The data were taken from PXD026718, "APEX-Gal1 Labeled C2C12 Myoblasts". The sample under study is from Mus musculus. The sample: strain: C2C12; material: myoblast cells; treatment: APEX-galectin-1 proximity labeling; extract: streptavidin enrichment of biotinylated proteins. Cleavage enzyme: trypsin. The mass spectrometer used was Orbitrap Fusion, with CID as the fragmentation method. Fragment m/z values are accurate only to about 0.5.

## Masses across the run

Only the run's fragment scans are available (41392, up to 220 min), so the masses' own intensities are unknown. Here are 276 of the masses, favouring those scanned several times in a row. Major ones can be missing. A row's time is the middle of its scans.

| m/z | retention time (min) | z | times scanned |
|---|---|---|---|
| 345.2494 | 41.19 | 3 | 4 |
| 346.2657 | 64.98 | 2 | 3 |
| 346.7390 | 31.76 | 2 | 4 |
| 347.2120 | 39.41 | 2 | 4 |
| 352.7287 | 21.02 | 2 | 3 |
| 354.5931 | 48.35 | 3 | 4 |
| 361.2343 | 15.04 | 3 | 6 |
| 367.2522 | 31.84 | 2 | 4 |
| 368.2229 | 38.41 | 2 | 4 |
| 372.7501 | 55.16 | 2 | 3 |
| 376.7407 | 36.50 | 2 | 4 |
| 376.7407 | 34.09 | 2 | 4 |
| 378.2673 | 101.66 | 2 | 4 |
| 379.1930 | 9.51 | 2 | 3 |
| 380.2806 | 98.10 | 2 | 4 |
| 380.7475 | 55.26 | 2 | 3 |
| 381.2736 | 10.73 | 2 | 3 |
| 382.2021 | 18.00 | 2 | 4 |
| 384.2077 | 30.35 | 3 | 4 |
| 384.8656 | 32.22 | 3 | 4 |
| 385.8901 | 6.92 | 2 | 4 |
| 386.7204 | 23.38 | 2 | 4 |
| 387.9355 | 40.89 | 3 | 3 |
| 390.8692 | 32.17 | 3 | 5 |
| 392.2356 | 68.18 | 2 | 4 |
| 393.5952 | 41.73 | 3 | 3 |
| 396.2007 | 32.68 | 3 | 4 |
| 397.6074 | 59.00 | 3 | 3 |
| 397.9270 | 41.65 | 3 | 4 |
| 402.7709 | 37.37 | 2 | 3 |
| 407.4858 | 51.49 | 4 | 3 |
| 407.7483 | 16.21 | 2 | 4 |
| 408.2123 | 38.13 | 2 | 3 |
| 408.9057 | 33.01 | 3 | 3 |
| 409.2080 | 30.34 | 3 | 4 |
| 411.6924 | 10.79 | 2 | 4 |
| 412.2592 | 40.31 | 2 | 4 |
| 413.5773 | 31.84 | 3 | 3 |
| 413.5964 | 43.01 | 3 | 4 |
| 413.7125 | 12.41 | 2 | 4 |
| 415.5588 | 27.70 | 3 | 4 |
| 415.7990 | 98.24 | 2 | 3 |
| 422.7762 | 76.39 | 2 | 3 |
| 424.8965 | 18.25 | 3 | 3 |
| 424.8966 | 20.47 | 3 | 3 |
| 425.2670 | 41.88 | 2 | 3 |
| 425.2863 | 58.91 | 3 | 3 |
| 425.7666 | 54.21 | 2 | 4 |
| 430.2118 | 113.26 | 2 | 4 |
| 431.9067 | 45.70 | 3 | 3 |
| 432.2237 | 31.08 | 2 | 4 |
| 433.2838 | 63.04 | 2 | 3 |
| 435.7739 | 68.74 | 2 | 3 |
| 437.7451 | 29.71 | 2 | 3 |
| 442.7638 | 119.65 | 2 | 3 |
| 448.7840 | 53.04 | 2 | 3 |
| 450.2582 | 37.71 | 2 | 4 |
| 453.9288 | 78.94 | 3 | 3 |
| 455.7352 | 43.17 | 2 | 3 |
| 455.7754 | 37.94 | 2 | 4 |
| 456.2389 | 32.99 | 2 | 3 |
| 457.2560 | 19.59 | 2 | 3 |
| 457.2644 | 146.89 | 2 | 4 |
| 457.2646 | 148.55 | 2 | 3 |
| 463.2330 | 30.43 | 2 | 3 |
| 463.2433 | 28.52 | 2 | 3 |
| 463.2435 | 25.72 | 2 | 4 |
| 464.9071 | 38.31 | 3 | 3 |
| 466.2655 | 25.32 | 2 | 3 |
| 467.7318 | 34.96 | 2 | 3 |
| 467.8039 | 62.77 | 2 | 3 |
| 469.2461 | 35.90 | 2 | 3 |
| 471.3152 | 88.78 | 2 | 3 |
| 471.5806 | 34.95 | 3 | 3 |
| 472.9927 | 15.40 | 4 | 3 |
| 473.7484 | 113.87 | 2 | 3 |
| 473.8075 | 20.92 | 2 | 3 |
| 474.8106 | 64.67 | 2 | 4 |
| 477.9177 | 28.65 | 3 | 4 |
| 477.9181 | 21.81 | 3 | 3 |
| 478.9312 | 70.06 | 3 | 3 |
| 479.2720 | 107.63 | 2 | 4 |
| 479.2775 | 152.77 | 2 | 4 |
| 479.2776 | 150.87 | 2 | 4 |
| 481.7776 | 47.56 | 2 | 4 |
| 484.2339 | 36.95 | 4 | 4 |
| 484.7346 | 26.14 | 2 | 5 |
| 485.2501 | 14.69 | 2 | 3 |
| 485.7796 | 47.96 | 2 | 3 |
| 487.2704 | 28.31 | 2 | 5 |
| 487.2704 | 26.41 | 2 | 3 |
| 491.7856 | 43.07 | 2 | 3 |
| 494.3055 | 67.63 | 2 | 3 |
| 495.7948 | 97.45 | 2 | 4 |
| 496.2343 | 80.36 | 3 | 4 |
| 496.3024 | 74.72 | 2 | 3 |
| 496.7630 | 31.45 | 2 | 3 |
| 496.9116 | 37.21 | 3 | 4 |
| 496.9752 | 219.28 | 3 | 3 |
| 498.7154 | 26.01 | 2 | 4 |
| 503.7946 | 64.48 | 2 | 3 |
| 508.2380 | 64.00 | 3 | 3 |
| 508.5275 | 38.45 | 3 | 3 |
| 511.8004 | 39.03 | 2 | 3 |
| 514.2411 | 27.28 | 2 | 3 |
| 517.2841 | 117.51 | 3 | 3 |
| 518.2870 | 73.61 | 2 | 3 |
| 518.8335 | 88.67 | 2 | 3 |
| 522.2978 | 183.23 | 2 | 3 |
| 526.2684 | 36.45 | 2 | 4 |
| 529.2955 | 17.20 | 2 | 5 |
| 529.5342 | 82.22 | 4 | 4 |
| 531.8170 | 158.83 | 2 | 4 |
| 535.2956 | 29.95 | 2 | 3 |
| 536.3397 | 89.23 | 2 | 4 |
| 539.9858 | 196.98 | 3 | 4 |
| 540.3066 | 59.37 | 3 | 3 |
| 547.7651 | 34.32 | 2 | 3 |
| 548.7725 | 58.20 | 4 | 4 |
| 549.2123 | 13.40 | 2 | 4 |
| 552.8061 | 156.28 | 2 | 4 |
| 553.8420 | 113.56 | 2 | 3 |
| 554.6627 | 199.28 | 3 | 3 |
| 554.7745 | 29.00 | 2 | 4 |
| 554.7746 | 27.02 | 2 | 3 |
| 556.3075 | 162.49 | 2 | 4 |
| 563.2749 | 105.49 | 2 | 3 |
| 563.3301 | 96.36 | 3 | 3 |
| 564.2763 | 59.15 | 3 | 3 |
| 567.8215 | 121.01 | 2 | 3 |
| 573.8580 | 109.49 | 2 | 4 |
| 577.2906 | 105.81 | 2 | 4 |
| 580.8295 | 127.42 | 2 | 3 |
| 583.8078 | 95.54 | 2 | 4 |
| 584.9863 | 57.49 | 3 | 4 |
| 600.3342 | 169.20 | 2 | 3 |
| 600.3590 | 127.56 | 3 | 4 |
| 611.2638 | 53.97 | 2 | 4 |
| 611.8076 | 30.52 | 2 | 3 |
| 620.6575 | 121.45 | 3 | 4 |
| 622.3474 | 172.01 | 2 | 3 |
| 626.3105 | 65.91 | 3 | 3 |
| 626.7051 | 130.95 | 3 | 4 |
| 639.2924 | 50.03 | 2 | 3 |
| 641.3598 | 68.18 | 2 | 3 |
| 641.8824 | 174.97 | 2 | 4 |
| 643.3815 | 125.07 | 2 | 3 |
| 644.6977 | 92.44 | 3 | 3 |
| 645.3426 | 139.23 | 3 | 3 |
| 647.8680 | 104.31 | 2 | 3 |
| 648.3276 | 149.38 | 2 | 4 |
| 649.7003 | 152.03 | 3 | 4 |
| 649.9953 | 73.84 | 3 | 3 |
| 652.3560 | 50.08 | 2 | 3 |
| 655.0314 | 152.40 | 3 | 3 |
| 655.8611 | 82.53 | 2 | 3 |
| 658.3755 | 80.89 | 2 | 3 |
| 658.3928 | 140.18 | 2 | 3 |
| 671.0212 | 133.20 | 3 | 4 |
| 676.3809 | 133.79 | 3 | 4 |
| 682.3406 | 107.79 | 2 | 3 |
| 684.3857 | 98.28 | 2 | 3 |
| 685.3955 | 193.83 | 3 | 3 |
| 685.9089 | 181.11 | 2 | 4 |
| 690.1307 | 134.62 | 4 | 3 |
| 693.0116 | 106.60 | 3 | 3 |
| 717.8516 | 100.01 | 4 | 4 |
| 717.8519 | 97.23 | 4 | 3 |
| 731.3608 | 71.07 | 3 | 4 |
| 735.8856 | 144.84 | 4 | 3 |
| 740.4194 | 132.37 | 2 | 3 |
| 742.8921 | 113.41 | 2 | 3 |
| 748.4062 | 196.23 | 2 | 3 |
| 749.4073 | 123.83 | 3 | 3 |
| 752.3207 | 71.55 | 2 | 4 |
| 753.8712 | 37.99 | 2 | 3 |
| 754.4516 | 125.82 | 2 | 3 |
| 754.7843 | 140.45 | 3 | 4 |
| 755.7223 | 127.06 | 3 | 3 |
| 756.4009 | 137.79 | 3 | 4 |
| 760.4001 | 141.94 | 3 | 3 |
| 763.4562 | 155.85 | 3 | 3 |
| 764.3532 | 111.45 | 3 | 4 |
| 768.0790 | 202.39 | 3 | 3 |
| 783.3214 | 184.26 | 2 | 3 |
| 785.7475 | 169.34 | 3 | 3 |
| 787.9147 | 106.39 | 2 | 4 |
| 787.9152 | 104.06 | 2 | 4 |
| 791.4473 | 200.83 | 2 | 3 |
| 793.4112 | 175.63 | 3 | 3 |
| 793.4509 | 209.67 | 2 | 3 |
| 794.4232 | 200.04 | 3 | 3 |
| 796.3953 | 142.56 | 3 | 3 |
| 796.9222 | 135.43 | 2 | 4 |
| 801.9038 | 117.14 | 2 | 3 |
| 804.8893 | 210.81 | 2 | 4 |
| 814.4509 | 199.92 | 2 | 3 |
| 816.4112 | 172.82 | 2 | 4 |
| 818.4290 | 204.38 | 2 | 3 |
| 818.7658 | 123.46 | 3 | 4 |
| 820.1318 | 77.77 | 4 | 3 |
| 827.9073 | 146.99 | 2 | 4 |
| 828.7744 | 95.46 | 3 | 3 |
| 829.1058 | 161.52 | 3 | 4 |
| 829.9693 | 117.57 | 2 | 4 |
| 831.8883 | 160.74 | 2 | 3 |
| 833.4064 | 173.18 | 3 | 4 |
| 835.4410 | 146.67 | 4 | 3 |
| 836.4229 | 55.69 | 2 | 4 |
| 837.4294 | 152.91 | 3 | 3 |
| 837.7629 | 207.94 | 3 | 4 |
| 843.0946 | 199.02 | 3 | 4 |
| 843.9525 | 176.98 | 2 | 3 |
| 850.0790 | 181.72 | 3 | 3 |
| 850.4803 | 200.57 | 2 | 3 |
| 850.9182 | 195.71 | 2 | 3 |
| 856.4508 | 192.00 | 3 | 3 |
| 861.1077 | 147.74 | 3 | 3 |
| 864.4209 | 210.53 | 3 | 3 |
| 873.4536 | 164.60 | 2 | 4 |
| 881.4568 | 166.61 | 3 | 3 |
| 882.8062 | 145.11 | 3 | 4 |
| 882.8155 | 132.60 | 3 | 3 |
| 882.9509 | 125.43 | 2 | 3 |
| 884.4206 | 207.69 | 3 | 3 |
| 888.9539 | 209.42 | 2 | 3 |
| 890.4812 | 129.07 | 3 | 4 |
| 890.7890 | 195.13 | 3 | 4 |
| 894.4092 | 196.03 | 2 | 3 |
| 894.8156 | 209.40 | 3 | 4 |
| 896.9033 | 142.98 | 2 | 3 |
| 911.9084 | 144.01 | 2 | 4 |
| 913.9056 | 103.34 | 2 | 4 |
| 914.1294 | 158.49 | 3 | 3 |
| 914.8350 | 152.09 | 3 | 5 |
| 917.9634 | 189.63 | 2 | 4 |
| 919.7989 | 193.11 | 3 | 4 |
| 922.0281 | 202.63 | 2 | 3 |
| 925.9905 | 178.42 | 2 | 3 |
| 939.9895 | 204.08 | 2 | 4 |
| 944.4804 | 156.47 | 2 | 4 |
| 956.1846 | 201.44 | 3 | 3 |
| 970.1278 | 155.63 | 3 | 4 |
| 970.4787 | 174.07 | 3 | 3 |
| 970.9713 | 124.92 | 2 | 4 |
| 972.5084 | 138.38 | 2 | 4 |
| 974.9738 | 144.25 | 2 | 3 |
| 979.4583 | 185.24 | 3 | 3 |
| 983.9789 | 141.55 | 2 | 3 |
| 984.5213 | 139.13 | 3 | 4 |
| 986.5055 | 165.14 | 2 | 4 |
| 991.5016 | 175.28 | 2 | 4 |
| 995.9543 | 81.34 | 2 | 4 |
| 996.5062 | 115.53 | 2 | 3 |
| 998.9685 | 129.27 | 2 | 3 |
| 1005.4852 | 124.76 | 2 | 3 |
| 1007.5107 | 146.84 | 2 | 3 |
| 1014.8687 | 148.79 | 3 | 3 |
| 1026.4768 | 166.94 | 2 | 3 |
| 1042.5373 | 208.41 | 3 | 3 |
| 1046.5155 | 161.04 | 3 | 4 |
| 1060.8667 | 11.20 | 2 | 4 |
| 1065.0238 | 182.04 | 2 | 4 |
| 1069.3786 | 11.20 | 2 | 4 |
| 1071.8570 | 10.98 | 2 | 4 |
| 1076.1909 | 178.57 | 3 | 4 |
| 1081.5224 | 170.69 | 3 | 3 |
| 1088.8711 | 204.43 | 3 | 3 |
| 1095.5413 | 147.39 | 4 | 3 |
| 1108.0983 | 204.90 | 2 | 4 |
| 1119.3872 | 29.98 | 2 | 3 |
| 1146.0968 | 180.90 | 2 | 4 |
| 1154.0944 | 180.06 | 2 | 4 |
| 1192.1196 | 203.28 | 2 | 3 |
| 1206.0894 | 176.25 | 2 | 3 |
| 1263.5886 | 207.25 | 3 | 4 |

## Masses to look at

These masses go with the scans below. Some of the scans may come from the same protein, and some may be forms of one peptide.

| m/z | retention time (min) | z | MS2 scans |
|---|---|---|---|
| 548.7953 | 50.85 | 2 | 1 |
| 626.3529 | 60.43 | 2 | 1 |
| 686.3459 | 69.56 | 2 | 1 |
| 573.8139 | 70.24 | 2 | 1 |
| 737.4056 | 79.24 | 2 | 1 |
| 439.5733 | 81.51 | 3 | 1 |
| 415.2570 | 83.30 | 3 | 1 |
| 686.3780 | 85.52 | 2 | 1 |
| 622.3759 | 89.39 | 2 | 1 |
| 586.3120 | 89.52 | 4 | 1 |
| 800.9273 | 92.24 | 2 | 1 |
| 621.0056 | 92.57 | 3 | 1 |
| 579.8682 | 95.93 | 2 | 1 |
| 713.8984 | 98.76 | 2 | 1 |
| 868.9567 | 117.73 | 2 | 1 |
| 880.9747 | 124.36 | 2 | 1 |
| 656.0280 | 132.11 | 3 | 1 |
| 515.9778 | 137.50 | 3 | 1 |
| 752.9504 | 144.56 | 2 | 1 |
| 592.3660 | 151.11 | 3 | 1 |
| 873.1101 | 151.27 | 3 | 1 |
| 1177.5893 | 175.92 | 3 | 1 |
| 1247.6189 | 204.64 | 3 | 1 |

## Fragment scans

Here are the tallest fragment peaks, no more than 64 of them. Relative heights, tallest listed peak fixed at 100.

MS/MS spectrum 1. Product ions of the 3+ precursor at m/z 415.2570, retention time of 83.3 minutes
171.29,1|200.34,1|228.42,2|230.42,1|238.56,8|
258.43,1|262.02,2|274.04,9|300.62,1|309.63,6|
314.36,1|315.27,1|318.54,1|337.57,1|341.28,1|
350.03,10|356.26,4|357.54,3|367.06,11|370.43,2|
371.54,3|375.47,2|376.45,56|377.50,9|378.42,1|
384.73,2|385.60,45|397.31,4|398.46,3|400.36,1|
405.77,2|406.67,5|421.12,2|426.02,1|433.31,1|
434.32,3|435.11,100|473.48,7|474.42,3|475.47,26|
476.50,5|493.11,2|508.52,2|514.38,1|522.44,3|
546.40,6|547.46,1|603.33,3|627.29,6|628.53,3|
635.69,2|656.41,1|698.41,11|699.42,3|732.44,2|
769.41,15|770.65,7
Peptide matches:
- REDLLAAVK[+229.1629] (prob. 0.95)
Peak assignments: y2^2+ = 238.56, y3^2+ = 274.04, b6^2+ = 350.03, y1 = 376.45, y1 13C = 377.50, b7^2+ = 385.60, b8^2+ = 435.11, y2 = 475.47, y2 13C = 476.50, y3 = 546.40, y3 13C = 547.46, b5 = 627.29, b6 = 698.41, b6 13C = 699.42, b7 = 769.41

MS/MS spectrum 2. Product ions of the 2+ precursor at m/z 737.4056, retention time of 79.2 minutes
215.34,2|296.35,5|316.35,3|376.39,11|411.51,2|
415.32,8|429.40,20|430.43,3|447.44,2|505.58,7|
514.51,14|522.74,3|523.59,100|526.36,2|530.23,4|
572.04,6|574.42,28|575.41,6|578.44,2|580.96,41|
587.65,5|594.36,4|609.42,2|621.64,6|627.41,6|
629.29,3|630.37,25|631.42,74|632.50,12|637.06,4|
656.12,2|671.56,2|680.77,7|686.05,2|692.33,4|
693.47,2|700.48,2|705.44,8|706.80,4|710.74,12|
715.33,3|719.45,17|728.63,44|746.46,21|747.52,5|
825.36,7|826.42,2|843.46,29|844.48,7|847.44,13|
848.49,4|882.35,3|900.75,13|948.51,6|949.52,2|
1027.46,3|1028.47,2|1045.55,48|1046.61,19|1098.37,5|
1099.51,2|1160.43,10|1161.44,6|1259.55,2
Peptide matches:
- ITVDPTTDGPTK[+229.1629] (prob. 0.99)
Peak assignments: b2 = 215.34, b3-H2O = 296.35, y1 = 376.39, b4 = 429.40, b4 13C = 430.43, y8-H2O^2+ = 514.51, y8^2+ = 523.59, b5 = 526.36, y3 = 574.42, y3 13C = 575.41, y9^2+ = 580.96, b6-H2O = 609.42, b6 = 627.41, y10^2+ = 630.37, y4 = 631.42, y4 13C = 632.50, prec-H2O^2+ = 728.63, y5 = 746.46, y5 13C = 747.52, b8-H2O = 825.36, b8-H2O 13C = 826.42, b8 = 843.46, b8 13C = 844.48, y6 = 847.44, y6 13C = 848.49, b9-H2O = 882.35, b9 = 900.75, y7 = 948.51, y7 13C = 949.52, y8-H2O = 1027.46, y8 = 1045.55, y8 13C = 1046.61, y9 = 1160.43, y9 13C = 1161.44

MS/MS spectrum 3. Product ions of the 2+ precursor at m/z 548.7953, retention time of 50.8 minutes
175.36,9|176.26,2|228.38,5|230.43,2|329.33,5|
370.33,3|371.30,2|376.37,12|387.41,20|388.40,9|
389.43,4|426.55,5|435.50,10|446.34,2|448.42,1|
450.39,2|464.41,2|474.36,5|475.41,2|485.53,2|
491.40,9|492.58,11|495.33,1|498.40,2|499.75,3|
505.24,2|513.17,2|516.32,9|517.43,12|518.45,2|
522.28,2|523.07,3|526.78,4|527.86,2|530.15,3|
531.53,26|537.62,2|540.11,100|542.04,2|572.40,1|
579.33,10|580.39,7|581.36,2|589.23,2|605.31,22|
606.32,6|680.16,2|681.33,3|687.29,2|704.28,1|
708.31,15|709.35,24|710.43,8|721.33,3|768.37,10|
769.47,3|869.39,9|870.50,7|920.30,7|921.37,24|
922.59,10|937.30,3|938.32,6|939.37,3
Peptide matches:
- LNTYNDK[+229.1629] (prob. 0.95)
Peak assignments: b3 = 329.33, y1 = 376.37, y5^2+ = 435.50, y2 = 491.40, prec-H2O^2+ = 540.11, b5-NH3 = 589.23, y3 = 605.31, b6 = 721.33, y4 = 768.37, y4 13C = 769.47, y5 = 869.39

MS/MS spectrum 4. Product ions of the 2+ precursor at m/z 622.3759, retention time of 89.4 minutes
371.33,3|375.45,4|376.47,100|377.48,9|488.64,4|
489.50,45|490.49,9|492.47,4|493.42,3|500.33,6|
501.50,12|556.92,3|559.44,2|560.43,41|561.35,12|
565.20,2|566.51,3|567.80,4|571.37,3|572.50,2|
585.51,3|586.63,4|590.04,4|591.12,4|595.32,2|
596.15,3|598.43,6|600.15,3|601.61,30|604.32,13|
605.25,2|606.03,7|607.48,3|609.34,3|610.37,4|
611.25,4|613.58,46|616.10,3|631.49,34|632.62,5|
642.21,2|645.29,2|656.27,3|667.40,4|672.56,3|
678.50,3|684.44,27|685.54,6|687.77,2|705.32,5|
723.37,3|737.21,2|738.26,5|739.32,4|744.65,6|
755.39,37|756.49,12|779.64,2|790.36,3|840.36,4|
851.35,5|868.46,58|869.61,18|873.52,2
Peptide matches:
- IEQELAAIK[+229.1629] (prob. 0.99)
Peak assignments: b3 = 371.33, y1 = 376.47, y1 13C = 377.48, y2 = 489.50, y2 13C = 490.49, b4 = 500.33, y7^2+ = 501.50, y3 = 560.43, y3 13C = 561.35, b5-H2O = 595.32, prec-H2O^2+ = 613.58, y4 = 631.49, y4 13C = 632.62, b6-NH3 = 667.40, b6 = 684.44, b6 13C = 685.54, y5 = 744.65, b7 = 755.39, b7 13C = 756.49, b8 = 868.46, b8 13C = 869.61

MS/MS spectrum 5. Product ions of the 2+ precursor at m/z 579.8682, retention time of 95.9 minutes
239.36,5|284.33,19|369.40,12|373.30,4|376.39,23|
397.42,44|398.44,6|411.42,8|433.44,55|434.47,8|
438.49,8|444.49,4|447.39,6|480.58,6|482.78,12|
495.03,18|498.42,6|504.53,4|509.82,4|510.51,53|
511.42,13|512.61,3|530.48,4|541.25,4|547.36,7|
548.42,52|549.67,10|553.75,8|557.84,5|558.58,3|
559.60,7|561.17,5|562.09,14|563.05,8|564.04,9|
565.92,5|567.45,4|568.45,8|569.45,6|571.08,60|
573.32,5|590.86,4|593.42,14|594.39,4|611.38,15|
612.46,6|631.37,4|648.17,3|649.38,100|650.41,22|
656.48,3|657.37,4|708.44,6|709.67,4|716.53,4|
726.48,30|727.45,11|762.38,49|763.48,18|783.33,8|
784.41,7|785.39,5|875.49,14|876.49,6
Peptide matches:
- VAIIITDGK[+229.1629] (prob. 0.99)
Peak assignments: b3 = 284.33, a4 = 369.40, y1 = 376.39, b4 = 397.42, b4 13C = 398.44, y2 = 433.44, y2 13C = 434.47, y6^2+ = 438.49, y7^2+ = 495.03, b5 = 510.51, b5 13C = 511.42, y3 = 548.42, prec-H2O^2+ = 571.08, b6-H2O = 593.42, b6-H2O 13C = 594.39, b6 = 611.38, b6 13C = 612.46, y4-H2O = 631.37, y4 = 649.38, y4 13C = 650.41, b7-H2O = 708.44, b7 = 726.48, b7 13C = 727.45, y5 = 762.38, y5 13C = 763.48, y6 = 875.49, y6 13C = 876.49

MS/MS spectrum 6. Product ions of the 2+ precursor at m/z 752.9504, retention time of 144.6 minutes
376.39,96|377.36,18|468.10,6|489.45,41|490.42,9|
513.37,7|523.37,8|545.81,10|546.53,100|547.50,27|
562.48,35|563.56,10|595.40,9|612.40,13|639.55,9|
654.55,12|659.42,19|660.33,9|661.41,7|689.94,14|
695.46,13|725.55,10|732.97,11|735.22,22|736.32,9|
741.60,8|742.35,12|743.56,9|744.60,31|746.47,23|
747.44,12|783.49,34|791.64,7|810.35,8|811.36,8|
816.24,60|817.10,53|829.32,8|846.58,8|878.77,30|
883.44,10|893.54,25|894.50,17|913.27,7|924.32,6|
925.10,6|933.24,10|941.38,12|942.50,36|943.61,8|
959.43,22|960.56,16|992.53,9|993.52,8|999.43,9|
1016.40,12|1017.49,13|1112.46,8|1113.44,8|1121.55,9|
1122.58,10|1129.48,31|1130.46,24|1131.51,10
Peptide matches:
- NIGVEVFSLGIK[+229.1629] (prob. 0.99)
Peak assignments: y1 = 376.39, y1 13C = 377.36, y2 = 489.45, y2 13C = 490.42, b5 = 513.37, y3 = 546.53, y3 13C = 547.50, b6 = 612.40, y10^2+ = 639.55, y4 = 659.42, y4 13C = 660.33, b7-NH3 = 742.35, y5 = 746.47, y5 13C = 747.44, b8-NH3 = 829.32, b8 = 846.58, y6 = 893.54, y6 13C = 894.50, b9-NH3 = 942.50, b9-NH3 13C = 943.61, b9 = 959.43, b9 13C = 960.56, y7 = 992.53, b10-NH3 = 999.43, b10 = 1016.40, b11-NH3 = 1112.46, y8 = 1121.55, b11 = 1129.48, b11 13C = 1130.46

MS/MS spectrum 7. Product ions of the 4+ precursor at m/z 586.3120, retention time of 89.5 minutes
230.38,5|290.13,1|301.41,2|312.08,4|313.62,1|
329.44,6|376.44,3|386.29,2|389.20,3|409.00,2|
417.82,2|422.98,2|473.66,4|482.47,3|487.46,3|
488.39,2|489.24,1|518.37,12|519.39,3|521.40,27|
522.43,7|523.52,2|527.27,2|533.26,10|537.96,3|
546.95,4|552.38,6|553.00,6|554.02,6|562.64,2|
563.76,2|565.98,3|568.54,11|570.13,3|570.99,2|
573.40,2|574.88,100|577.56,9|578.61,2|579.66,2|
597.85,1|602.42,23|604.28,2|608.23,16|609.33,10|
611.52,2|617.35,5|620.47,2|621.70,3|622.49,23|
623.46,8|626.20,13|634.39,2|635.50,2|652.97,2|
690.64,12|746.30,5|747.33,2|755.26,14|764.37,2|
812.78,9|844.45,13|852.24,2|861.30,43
Peptide matches:
- YK[+229.1629]TPDEEFK[+229.1629]EVEVDR (prob. 0.99)
Peak assignments: y3 = 389.20, y4 = 518.37, y4 13C = 519.39, b2 = 521.40, b2 13C = 522.43, b9^3+ = 533.26, b7^2+ = 546.95, y7^2+ = 552.38, y13^3+ = 608.23, y5 = 617.35, b8^2+ = 620.47, b3 = 622.49, b3 13C = 623.46, y8^2+ = 626.20, y9^2+ = 690.64, y10^2+ = 755.26, y11^2+ = 812.78, y12^2+ = 861.30

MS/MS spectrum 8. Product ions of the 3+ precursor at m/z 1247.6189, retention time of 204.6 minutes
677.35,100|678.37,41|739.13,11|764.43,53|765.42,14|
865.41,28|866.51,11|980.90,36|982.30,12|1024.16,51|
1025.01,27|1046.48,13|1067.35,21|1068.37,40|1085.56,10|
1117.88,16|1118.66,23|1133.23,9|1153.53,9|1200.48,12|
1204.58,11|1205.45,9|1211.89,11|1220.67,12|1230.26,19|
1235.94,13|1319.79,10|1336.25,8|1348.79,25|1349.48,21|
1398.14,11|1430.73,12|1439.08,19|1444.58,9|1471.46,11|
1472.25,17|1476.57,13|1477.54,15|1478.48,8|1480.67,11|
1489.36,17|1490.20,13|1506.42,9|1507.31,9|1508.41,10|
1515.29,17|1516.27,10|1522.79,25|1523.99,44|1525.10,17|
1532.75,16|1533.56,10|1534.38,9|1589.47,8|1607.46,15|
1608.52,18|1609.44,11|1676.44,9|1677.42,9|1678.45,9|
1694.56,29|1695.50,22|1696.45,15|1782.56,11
Peptide matches:
- IEDNLITFVC[+57.0215]ETATSSC[+57.0215]PLIYLDGYTSPGFK[+229.1629] (prob. 0.99)
Peak assignments: y4 = 677.35, y4 13C = 678.37, y5 = 764.43, y5 13C = 765.42, y6 = 865.41, y6 13C = 866.51, y15^2+ = 980.90, y16^2+ = 1024.16, y8 = 1085.56, y18^2+ = 1117.88, b20^2+ = 1133.23, y19^2+ = 1153.53, y9 = 1200.48, y20^2+ = 1204.58, b23-H2O^2+ = 1319.79, y22^2+ = 1348.79, y23^2+ = 1398.14, b25^2+ = 1439.08, y11 = 1476.57, y11 13C = 1477.54, b26^2+ = 1489.36, b27-H2O^2+ = 1523.99, b27^2+ = 1532.75, b15 = 1694.56, b15 13C = 1695.50

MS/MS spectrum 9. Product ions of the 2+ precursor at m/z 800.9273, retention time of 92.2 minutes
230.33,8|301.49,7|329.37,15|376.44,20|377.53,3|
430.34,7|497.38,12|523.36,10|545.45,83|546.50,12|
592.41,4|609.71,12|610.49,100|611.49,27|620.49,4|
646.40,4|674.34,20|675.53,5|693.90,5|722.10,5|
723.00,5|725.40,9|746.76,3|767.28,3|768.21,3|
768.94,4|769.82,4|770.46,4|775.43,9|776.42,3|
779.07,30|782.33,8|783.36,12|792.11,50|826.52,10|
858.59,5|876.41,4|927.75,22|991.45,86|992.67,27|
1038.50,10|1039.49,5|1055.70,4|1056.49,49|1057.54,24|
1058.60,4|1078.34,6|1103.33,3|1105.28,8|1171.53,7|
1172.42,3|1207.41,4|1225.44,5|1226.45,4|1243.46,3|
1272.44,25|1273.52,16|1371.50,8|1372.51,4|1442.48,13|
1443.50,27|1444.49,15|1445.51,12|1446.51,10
Peptide matches:
- [+229.1629]-VTDETTDSFK[+229.1629] (prob. 0.99)
Peak assignments: a1 = 301.49, b1 = 329.37, y1 = 376.44, y1 13C = 377.53, b2 = 430.34, y2 = 523.36, b3 = 545.45, b3 13C = 546.50, y3-H2O = 592.41, y3 = 610.49, y3 13C = 611.49, a4 = 646.40, b4 = 674.34, b4 13C = 675.53, y4 = 725.40, b5 = 775.43, b5 13C = 776.42, prec-H2O^2+ = 792.11, y5 = 826.52, b6-H2O = 858.59, b6 = 876.41, y6 = 927.75, b7 = 991.45, y7-H2O = 1038.50, y7 = 1056.49, y7 13C = 1057.54, y8 = 1171.53, y8 13C = 1172.42, b9 = 1225.44, b9 13C = 1226.45, y9 = 1272.44, y9 13C = 1273.52

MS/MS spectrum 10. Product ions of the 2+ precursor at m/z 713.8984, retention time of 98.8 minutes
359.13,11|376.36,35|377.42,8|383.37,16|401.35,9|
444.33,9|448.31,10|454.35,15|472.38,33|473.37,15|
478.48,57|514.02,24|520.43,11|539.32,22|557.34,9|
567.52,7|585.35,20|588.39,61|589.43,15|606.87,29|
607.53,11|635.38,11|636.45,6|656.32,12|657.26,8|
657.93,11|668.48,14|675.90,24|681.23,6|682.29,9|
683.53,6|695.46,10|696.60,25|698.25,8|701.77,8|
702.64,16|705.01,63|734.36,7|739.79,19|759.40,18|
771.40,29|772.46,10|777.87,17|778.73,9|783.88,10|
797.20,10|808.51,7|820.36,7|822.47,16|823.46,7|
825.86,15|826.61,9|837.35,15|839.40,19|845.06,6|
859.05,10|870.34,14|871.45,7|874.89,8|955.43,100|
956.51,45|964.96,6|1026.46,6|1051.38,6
Peptide matches:
- ITWAPVGNPDK[+229.1629] (prob. 0.99)
Peak assignments: y1 = 376.36, y1 13C = 377.42, b3-H2O = 383.37, b3 = 401.35, a4 = 444.33, b4-H2O = 454.35, b4 = 472.38, y7^2+ = 478.48, y8^2+ = 514.02, y3 = 588.39, y3 13C = 589.43, y9^2+ = 606.87, b6 = 668.48, prec-H2O^2+ = 705.01, y5 = 759.40, b8-NH3 = 822.47, b8-NH3 13C = 823.46, b8 = 839.40, y7 = 955.43, y7 13C = 956.51, y8 = 1026.46, b10 = 1051.38

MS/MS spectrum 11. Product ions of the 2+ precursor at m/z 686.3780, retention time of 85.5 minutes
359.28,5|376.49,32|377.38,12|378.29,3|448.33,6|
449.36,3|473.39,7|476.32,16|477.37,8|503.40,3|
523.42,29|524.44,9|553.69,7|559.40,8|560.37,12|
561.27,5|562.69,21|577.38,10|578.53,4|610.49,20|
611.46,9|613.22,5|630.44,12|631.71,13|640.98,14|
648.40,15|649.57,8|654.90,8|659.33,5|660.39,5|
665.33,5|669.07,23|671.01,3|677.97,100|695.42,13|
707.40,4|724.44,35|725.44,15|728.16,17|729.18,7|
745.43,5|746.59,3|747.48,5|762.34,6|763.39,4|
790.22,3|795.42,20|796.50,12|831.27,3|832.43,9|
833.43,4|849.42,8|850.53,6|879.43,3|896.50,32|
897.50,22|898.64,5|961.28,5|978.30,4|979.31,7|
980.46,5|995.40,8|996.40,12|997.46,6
Peptide matches:
- FTQVTANSFK[+229.1629] (prob. 0.99)
Peak assignments: y1 = 376.49, a4 = 448.33, b4 = 476.32, y2 = 523.42, y2 13C = 524.44, b5-H2O = 559.40, b5-NH3 = 560.37, b5-NH3 13C = 561.27, y8^2+ = 562.69, b5 = 577.38, b5 13C = 578.53, y3 = 610.49, y3 13C = 611.46, b6-H2O = 630.44, b6 = 648.40, y4-NH3 = 707.40, y4 = 724.44, y4 13C = 725.44, b7-NH3 = 745.43, b7 = 762.34, b7 13C = 763.39, y5 = 795.42, y5 13C = 796.50, b8-NH3 = 832.43, b8-NH3 13C = 833.43, b8 = 849.42, y6 = 896.50, y6 13C = 897.50, b9 = 996.40, b9 13C = 997.46

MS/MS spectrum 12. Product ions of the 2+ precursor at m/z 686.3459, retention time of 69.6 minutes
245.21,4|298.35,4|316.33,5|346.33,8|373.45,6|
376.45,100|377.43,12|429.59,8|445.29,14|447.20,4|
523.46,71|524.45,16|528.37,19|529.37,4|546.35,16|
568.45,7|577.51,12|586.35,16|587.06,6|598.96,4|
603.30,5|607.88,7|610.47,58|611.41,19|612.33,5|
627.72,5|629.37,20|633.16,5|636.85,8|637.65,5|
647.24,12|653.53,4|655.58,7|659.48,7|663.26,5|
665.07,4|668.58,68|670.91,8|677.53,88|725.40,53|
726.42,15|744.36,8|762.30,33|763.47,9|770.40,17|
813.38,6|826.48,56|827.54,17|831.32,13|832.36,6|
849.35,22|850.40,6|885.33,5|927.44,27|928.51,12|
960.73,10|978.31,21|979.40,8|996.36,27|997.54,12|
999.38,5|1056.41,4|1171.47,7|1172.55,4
Against scan 9, this peptide measures about 229.16 Da lighter. The peaks in common include that scan's y1, y2, y3, y4, y5, y6, y7 and y8. Shifted by that mass: scan 9's b3 to 316.33, b4 to 445.29, b5 to 546.35, b6 to 647.24, b7 to 762.30.
Peptide matches:
- VTDETTDSFK[+229.1629] (prob. 0.99)
Peak assignments: b3-H2O = 298.35, b3 = 316.33, y1 = 376.45, y1 13C = 377.43, b4 = 445.29, y2 = 523.46, y2 13C = 524.45, b5-H2O = 528.37, b5-H2O 13C = 529.37, b5 = 546.35, y8-H2O^2+ = 577.51, y8^2+ = 586.35, y3 = 610.47, y3 13C = 611.41, b6-H2O = 629.37, y9^2+ = 636.85, b6 = 647.24, prec-H2O^2+ = 677.53, y4 = 725.40, y4 13C = 726.42, b7-H2O = 744.36, b7 = 762.30, b7 13C = 763.47, y5 = 826.48, y5 13C = 827.54, b8-H2O = 831.32, b8-H2O 13C = 832.36, b8 = 849.35, b8 13C = 850.40, y6 = 927.44, y6 13C = 928.51, b9-H2O = 978.31, b9-H2O 13C = 979.40, b9 = 996.36, b9 13C = 997.54, y7 = 1056.41, y8 = 1171.47, y8 13C = 1172.55

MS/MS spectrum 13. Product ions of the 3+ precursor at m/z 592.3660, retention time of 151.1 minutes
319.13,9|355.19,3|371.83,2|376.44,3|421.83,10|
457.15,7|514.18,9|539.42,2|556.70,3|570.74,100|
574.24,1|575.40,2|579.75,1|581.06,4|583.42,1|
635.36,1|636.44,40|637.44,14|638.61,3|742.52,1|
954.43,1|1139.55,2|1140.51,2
Peptide matches:
- [+229.1629]-SLLQAVANLPYK[+229.1629] (prob. 0.90)
Peak assignments: y3^2+ = 319.13, y1 = 376.44, b7^2+ = 457.15, b8^2+ = 514.18, y2 = 539.42, b9^2+ = 570.74, y3 = 636.44, y3 13C = 637.44, b5 = 742.52

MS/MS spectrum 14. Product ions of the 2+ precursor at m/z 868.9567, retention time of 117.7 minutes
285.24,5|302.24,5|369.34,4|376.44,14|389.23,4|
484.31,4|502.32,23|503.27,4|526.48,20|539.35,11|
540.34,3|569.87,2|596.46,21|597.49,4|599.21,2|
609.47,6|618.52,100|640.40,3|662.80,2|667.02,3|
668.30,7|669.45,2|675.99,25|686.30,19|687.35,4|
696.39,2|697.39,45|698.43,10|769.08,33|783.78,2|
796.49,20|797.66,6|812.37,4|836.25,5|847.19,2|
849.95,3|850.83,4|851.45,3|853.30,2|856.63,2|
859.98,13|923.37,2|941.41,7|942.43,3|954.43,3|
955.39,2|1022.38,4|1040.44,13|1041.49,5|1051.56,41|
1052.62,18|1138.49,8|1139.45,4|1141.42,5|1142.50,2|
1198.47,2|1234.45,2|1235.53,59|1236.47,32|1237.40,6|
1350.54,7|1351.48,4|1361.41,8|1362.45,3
Peptide matches:
- LSWDPSPSAVTGYK[+229.1629] (prob. 0.99)
Peak assignments: b3-H2O = 369.34, y1 = 376.44, b4-H2O = 484.31, b4 = 502.32, b4 13C = 503.27, y8^2+ = 526.48, y2 = 539.35, y2 13C = 540.34, y9^2+ = 569.87, y3 = 596.46, y3 13C = 597.49, b5 = 599.21, y10^2+ = 618.52, b6-H2O = 668.30, b6-H2O 13C = 669.45, y11^2+ = 675.99, b6 = 686.30, b6 13C = 687.35, y4 = 697.39, y4 13C = 698.43, y12^2+ = 769.08, y5 = 796.49, y5 13C = 797.66, y13^2+ = 812.37, prec-H2O^2+ = 859.98, b9-H2O = 923.37, b9 = 941.41, b9 13C = 942.43, y7 = 954.43, y7 13C = 955.39, b10-H2O = 1022.38, b10 = 1040.44, b10 13C = 1041.49, y8 = 1051.56, y8 13C = 1052.62, y9 = 1138.49, y9 13C = 1139.45, b11 = 1141.42, b11 13C = 1142.50, b12 = 1198.47, y10 = 1235.53, y10 13C = 1236.47

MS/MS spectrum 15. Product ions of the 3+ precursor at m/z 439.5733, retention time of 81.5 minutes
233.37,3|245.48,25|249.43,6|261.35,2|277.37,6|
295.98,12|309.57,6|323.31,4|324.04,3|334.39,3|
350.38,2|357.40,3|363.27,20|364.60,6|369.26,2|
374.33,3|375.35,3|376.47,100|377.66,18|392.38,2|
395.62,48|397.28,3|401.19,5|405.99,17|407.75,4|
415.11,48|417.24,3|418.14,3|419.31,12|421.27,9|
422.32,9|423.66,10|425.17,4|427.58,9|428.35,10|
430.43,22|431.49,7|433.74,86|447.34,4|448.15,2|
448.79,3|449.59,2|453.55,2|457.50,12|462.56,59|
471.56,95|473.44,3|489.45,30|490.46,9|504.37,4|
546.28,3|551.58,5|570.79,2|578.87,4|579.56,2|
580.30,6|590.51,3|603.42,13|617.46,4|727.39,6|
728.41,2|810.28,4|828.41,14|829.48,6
Peptide matches:
- DPHTEFTLK[+229.1629] (prob. 0.95)
Peak assignments: y2^2+ = 245.48, y3^2+ = 295.98, y1 = 376.47, y1 13C = 377.66, b7-H2O^2+ = 405.99, b7^2+ = 415.11, b8-H2O^2+ = 462.56, b8^2+ = 471.56, y2 = 489.45, y2 13C = 490.46, b5 = 580.30, y3 = 590.51, b6 = 727.39, b6 13C = 728.41, b7 = 828.41, b7 13C = 829.48

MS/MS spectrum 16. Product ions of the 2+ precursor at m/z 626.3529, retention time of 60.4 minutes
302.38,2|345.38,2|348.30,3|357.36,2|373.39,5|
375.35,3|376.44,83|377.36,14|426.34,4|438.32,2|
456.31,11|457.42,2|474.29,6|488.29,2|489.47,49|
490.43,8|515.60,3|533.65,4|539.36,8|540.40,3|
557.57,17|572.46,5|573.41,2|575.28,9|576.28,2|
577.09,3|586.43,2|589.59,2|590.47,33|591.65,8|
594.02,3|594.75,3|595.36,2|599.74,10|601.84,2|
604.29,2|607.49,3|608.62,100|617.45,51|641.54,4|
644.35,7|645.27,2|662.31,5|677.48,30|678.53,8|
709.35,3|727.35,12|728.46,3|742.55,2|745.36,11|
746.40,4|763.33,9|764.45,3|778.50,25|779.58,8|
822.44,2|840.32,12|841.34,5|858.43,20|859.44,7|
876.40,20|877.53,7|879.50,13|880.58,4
Peptide matches:
- VSDATTSTLK[+229.1629] (prob. 0.99)
Peak assignments: y1 = 376.44, y1 13C = 377.36, b5-H2O = 456.31, b5-H2O 13C = 457.42, b5 = 474.29, y2 = 489.47, y2 13C = 490.43, y3-H2O = 572.46, b6 = 575.28, b6 13C = 576.28, y3 = 590.47, y3 13C = 591.65, prec-H2O^2+ = 617.45, b7-H2O = 644.35, b7-H2O 13C = 645.27, b7 = 662.31, y4 = 677.48, y4 13C = 678.53, b8-H2O = 745.36, b8-H2O 13C = 746.40, b8 = 763.33, b8 13C = 764.45, y5 = 778.50, y5 13C = 779.58, b9-H2O = 858.43, b9-H2O 13C = 859.44, b9 = 876.40, b9 13C = 877.53, y6 = 879.50, y6 13C = 880.58

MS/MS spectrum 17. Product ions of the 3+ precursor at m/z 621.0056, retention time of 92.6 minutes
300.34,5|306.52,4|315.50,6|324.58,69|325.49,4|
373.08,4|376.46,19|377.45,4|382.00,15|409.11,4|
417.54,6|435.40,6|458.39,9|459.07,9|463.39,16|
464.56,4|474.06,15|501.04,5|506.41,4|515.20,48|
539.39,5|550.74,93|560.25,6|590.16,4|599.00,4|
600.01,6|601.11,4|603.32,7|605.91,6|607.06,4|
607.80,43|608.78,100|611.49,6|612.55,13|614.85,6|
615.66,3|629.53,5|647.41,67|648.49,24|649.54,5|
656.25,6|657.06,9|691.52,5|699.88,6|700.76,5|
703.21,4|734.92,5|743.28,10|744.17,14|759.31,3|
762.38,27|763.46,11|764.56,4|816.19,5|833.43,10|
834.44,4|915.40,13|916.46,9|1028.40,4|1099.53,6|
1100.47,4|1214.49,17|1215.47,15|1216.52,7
Peptide matches:
- DYRPQVGVIADPSSK[+229.1629] (prob. 0.99)
Peak assignments: y4^2+ = 324.58, y1 = 376.46, y1 13C = 377.45, y5^2+ = 382.00, b8^2+ = 458.39, y2 = 463.39, y2 13C = 464.56, y7^2+ = 474.06, b9^2+ or b4-NH3 = 515.20, b10^2+ = 550.74, b11^2+ = 607.80, y4 = 647.41, y4 13C = 648.49, b13^2+ = 699.88, b14^2+ = 743.28, b6 = 759.31, y5 = 762.38, y5 13C = 763.46, y6 = 833.43, y6 13C = 834.44, b8 = 915.40, b8 13C = 916.46, b10 = 1099.53, b10 13C = 1100.47, b11 = 1214.49, b11 13C = 1215.47

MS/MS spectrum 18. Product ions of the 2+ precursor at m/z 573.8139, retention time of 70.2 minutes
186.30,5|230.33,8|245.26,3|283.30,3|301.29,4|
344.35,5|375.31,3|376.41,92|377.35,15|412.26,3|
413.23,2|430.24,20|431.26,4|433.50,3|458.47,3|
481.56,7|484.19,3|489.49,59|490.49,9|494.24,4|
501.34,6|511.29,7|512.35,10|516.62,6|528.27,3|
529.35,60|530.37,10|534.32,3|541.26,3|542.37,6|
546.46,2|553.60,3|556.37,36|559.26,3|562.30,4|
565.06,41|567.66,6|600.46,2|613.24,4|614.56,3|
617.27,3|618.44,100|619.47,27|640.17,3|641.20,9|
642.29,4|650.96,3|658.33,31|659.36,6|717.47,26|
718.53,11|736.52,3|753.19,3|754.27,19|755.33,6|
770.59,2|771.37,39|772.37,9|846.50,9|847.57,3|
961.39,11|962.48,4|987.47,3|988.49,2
Peptide matches:
- NADEVELK[+229.1629] (prob. 0.99)
Peak assignments: b2 = 186.30, b3-H2O = 283.30, b3 = 301.29, y1 = 376.41, y1 13C = 377.35, b4-H2O = 412.26, b4 = 430.24, b4 13C = 431.26, y2 = 489.49, y2 13C = 490.49, b5-H2O = 511.29, b5-NH3 = 512.35, b5 = 529.35, b5 13C = 530.37, prec-H2O^2+ = 565.06, y3-H2O = 600.46, y3 = 618.44, y3 13C = 619.47, b6-NH3 = 641.20, b6-NH3 13C = 642.29, b6 = 658.33, b6 13C = 659.36, y4 = 717.47, y4 13C = 718.53, b7-NH3 = 754.27, b7-NH3 13C = 755.33, b7 = 771.37, b7 13C = 772.37, y5 = 846.50, y5 13C = 847.57, y6 = 961.39, y6 13C = 962.48

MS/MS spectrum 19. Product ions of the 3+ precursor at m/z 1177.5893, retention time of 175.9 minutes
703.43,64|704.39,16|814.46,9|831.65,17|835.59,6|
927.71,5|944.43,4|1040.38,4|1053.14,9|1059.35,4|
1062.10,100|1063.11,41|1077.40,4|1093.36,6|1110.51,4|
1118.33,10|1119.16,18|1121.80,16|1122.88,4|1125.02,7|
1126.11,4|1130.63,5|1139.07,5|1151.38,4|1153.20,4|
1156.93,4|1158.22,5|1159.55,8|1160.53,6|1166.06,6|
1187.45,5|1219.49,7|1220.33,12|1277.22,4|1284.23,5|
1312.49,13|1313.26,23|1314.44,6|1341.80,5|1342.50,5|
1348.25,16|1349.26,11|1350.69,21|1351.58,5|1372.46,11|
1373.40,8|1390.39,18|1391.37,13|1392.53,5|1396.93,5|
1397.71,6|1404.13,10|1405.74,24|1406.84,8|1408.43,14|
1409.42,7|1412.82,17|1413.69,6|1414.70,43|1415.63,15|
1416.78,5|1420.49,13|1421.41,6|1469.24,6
Peptide matches:
- SLYDDIEAGETTLPGDAIHTMIENLQPETK[+229.1629] (prob. 0.90)
Peak assignments: y4 = 703.43, y4 13C = 704.39, y5-NH3 = 814.46, y5 = 831.65, y6 = 944.43, y17-H2O^2+ = 1053.14, y17^2+ = 1062.10, b10 = 1093.36, y21^2+ = 1284.23, y22^2+ = 1312.49, y23^2+ = 1348.25, b25^2+ = 1350.69, b26-H2O^2+ = 1405.74, y24^2+ = 1412.82, b26^2+ = 1414.70, y25^2+ = 1469.24

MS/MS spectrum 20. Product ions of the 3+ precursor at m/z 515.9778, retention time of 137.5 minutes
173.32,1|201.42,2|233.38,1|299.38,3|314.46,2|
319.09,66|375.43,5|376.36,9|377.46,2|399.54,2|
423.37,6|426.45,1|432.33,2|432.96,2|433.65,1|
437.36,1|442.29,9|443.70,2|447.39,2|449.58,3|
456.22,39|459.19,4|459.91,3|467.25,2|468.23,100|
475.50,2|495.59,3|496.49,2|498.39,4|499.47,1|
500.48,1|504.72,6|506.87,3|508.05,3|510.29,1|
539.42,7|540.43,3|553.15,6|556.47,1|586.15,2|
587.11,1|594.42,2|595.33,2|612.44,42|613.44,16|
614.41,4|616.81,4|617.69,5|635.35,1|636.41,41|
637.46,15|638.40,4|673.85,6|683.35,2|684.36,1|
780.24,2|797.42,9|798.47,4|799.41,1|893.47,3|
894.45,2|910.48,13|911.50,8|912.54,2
Against scan 13, this peptide measures about 229.16 Da lighter. Shared peaks include that scan's y1, y2, y3 and y3^2+. Shifted by that mass, divided by the ion's charge: that scan's b9^2+ to 456.22.
Peptide matches:
- SLLQAVANLPYK[+229.1629] (prob. 0.99)
Peak assignments: y3^2+ = 319.09, y4^2+ = 375.43, y1 = 376.36, y1 13C = 377.46, y5^2+ = 432.33, b4 = 442.29, b9^2+ = 456.22, y6^2+ = 468.23, y2 = 539.42, y8^2+ = 553.15, b6 = 612.44, b6 13C = 613.44, y9^2+ = 616.81, y3 = 636.41, y3 13C = 637.46, b7 = 683.35, b7 13C = 684.36, b8 = 797.42, b8 13C = 798.47, b9 = 910.48, b9 13C = 911.50

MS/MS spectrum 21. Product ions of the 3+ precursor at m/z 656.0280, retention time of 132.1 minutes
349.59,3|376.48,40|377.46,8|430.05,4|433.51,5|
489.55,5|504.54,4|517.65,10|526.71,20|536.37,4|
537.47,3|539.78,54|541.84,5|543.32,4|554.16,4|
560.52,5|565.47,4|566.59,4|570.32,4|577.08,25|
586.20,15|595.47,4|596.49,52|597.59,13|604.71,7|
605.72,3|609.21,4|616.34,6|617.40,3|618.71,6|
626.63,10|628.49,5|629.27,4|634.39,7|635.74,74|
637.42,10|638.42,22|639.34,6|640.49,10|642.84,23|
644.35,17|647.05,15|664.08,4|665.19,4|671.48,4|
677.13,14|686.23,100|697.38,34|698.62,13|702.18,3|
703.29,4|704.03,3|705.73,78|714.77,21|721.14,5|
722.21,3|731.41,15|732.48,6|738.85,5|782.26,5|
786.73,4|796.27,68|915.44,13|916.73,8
Relative to scan 14, the neutral mass is about 229.16 Da heavier. Shared peaks include that scan's y1, y3, y4 and y8^2+. Shifted by that mass: that scan's b4 to 731.41, b6 to 915.44.
Peptide matches:
- [+229.1629]-LSWDPSPSAVTGYK[+229.1629] (prob. 0.99)
Peak assignments: y1 = 376.48, y1 13C = 377.46, y8^2+ = 526.71, b9-H2O^2+ = 577.08, b9^2+ = 586.20, y3 = 596.49, y3 13C = 597.59, b3 = 616.34, b10-H2O^2+ = 626.63, b10^2+ = 635.74, b11-H2O^2+ = 677.13, b11^2+ = 686.23, y4 = 697.38, b12^2+ = 714.77, b4 = 731.41, b4 13C = 732.48, b13^2+ or y5 = 796.27, b6 = 915.44

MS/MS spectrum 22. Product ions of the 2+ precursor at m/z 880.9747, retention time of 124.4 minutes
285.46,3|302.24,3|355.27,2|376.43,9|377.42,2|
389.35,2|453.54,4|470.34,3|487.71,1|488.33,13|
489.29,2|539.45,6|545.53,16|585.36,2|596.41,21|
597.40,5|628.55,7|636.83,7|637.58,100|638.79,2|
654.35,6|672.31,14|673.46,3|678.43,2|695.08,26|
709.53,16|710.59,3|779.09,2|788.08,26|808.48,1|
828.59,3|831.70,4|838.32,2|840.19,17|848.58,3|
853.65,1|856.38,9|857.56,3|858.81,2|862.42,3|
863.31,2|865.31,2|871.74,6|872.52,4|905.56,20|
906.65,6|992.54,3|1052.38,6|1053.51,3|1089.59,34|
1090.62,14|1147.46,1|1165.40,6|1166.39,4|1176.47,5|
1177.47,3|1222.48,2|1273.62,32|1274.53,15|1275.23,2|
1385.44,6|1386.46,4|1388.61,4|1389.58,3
Peptide matches:
- VSWDPSPSPVLGYK[+229.1629] (prob. 0.99)
Peak assignments: b3-H2O = 355.27, y1 = 376.43, y1 13C = 377.42, b4-H2O = 470.34, b4 = 488.33, b4 13C = 489.29, y2 = 539.45, y8^2+ = 545.53, b5 = 585.36, y3 = 596.41, y3 13C = 597.40, y10^2+ = 637.58, b6-H2O = 654.35, b6 = 672.31, b6 13C = 673.46, y11^2+ = 695.08, y4 = 709.53, y4 13C = 710.59, y12^2+ = 788.08, y5 = 808.48, b8-H2O = 838.32, b8 = 856.38, b8 13C = 857.56, y6 = 905.56, y6 13C = 906.65, y7 = 992.54, b10 = 1052.38, b10 13C = 1053.51, y8 = 1089.59, y8 13C = 1090.62, b11 = 1165.40, b11 13C = 1166.39, y10 = 1273.62, y10 13C = 1274.53, y11 = 1388.61, y11 13C = 1389.58

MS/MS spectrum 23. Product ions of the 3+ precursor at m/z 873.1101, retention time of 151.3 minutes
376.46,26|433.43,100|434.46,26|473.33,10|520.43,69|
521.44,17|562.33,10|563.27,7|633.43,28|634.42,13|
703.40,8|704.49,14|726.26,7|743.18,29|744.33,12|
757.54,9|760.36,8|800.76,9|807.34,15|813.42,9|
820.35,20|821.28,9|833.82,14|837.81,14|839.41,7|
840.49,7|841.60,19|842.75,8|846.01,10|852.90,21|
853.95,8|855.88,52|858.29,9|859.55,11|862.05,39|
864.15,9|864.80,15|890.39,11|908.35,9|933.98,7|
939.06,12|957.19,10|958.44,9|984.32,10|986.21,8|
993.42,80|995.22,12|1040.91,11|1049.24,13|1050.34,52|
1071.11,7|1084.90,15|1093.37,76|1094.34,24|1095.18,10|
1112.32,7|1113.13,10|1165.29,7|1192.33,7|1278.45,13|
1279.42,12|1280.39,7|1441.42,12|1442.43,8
Peptide matches:
- EGTQYDLSVTALYASGAGEALSGK[+229.1629] (prob. 0.99)
Peak assignments: y1 = 376.46, y2 = 433.43, y2 13C = 434.46, y3 = 520.43, y3 13C = 521.44, b5-NH3 = 562.33, y4 = 633.43, y4 13C = 634.42, y5 = 704.49, b15^2+ = 800.76, b7 = 807.34, y15^2+ = 813.42, y16^2+ = 862.05, b17^2+ = 864.80, y7 = 890.39, b9 or b20^2+ = 993.42, b22^2+ = 1093.37, b12 = 1278.45, b12 13C = 1279.42

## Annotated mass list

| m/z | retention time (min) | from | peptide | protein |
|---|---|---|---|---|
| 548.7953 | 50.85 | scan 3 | LNTYNDK[+229.1629] | Col12a1 |
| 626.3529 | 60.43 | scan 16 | VSDATTSTLK[+229.1629] | Col12a1 |
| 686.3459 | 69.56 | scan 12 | VTDETTDSFK[+229.1629] | Col12a1 |
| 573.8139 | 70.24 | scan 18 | NADEVELK[+229.1629] | Col12a1 |
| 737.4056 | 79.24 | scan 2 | ITVDPTTDGPTK[+229.1629] | Col12a1 |
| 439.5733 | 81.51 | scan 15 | DPHTEFTLK[+229.1629] | Col12a1 |
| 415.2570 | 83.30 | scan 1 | REDLLAAVK[+229.1629] | Col12a1 |
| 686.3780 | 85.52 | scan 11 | FTQVTANSFK[+229.1629] | Col12a1 |
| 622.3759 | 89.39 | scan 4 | IEQELAAIK[+229.1629] | Col12a1 |
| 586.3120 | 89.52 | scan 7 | YK[+229.1629]TPDEEFK[+229.1629]EVEVDR | Col12a1 |
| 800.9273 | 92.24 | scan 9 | [+229.1629]-VTDETTDSFK[+229.1629] | Col12a1 |
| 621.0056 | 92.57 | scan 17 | DYRPQVGVIADPSSK[+229.1629] | Col12a1 |
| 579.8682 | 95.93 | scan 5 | VAIIITDGK[+229.1629] | Col12a1 |
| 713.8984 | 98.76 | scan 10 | ITWAPVGNPDK[+229.1629] | Col12a1 |
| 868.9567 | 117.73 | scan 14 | LSWDPSPSAVTGYK[+229.1629] | Col12a1 |
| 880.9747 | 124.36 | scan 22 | VSWDPSPSPVLGYK[+229.1629] | Col12a1 |
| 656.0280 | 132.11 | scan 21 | [+229.1629]-LSWDPSPSAVTGYK[+229.1629] | Col12a1 |
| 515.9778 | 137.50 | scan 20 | SLLQAVANLPYK[+229.1629] | Col12a1 |
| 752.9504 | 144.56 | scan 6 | NIGVEVFSLGIK[+229.1629] | Col12a1 |
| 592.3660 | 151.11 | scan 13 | [+229.1629]-SLLQAVANLPYK[+229.1629] | Col12a1 |
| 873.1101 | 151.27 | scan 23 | EGTQYDLSVTALYASGAGEALSGK[+229.1629] | Col12a1 |
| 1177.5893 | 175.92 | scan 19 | SLYDDIEAGETTLPGDAIHTMIENLQPETK[+229.1629] | Col12a1 |
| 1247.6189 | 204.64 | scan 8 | IEDNLITFVC[+57.0215]ETATSSC[+57.0215]PLIYLDGYTSPGFK[+229.1629] | Col12a1 |

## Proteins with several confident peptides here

- Scans 1, 2, 3, 4, 5, 6, 7, 8, 9, 10, 11, 12, 13, 14, 15, 16, 17, 18, 19, 20, 21, 22 and 23: 20 peptides of Collagen alpha-1(XII) chain (Col12a1, Q60847). These scans cover residues 57-68, 200-208, 244-252, 266-277, 352-365, 487-495, 620-628, 640-649, 731-740, 822-831, 875-898, 941-970, 1261-1272, 1337-1344, 1600-1614, 1687-1697, 2136-2149, 2380-2386, 2494-2524 and 2605-2619 of its 3120 residues.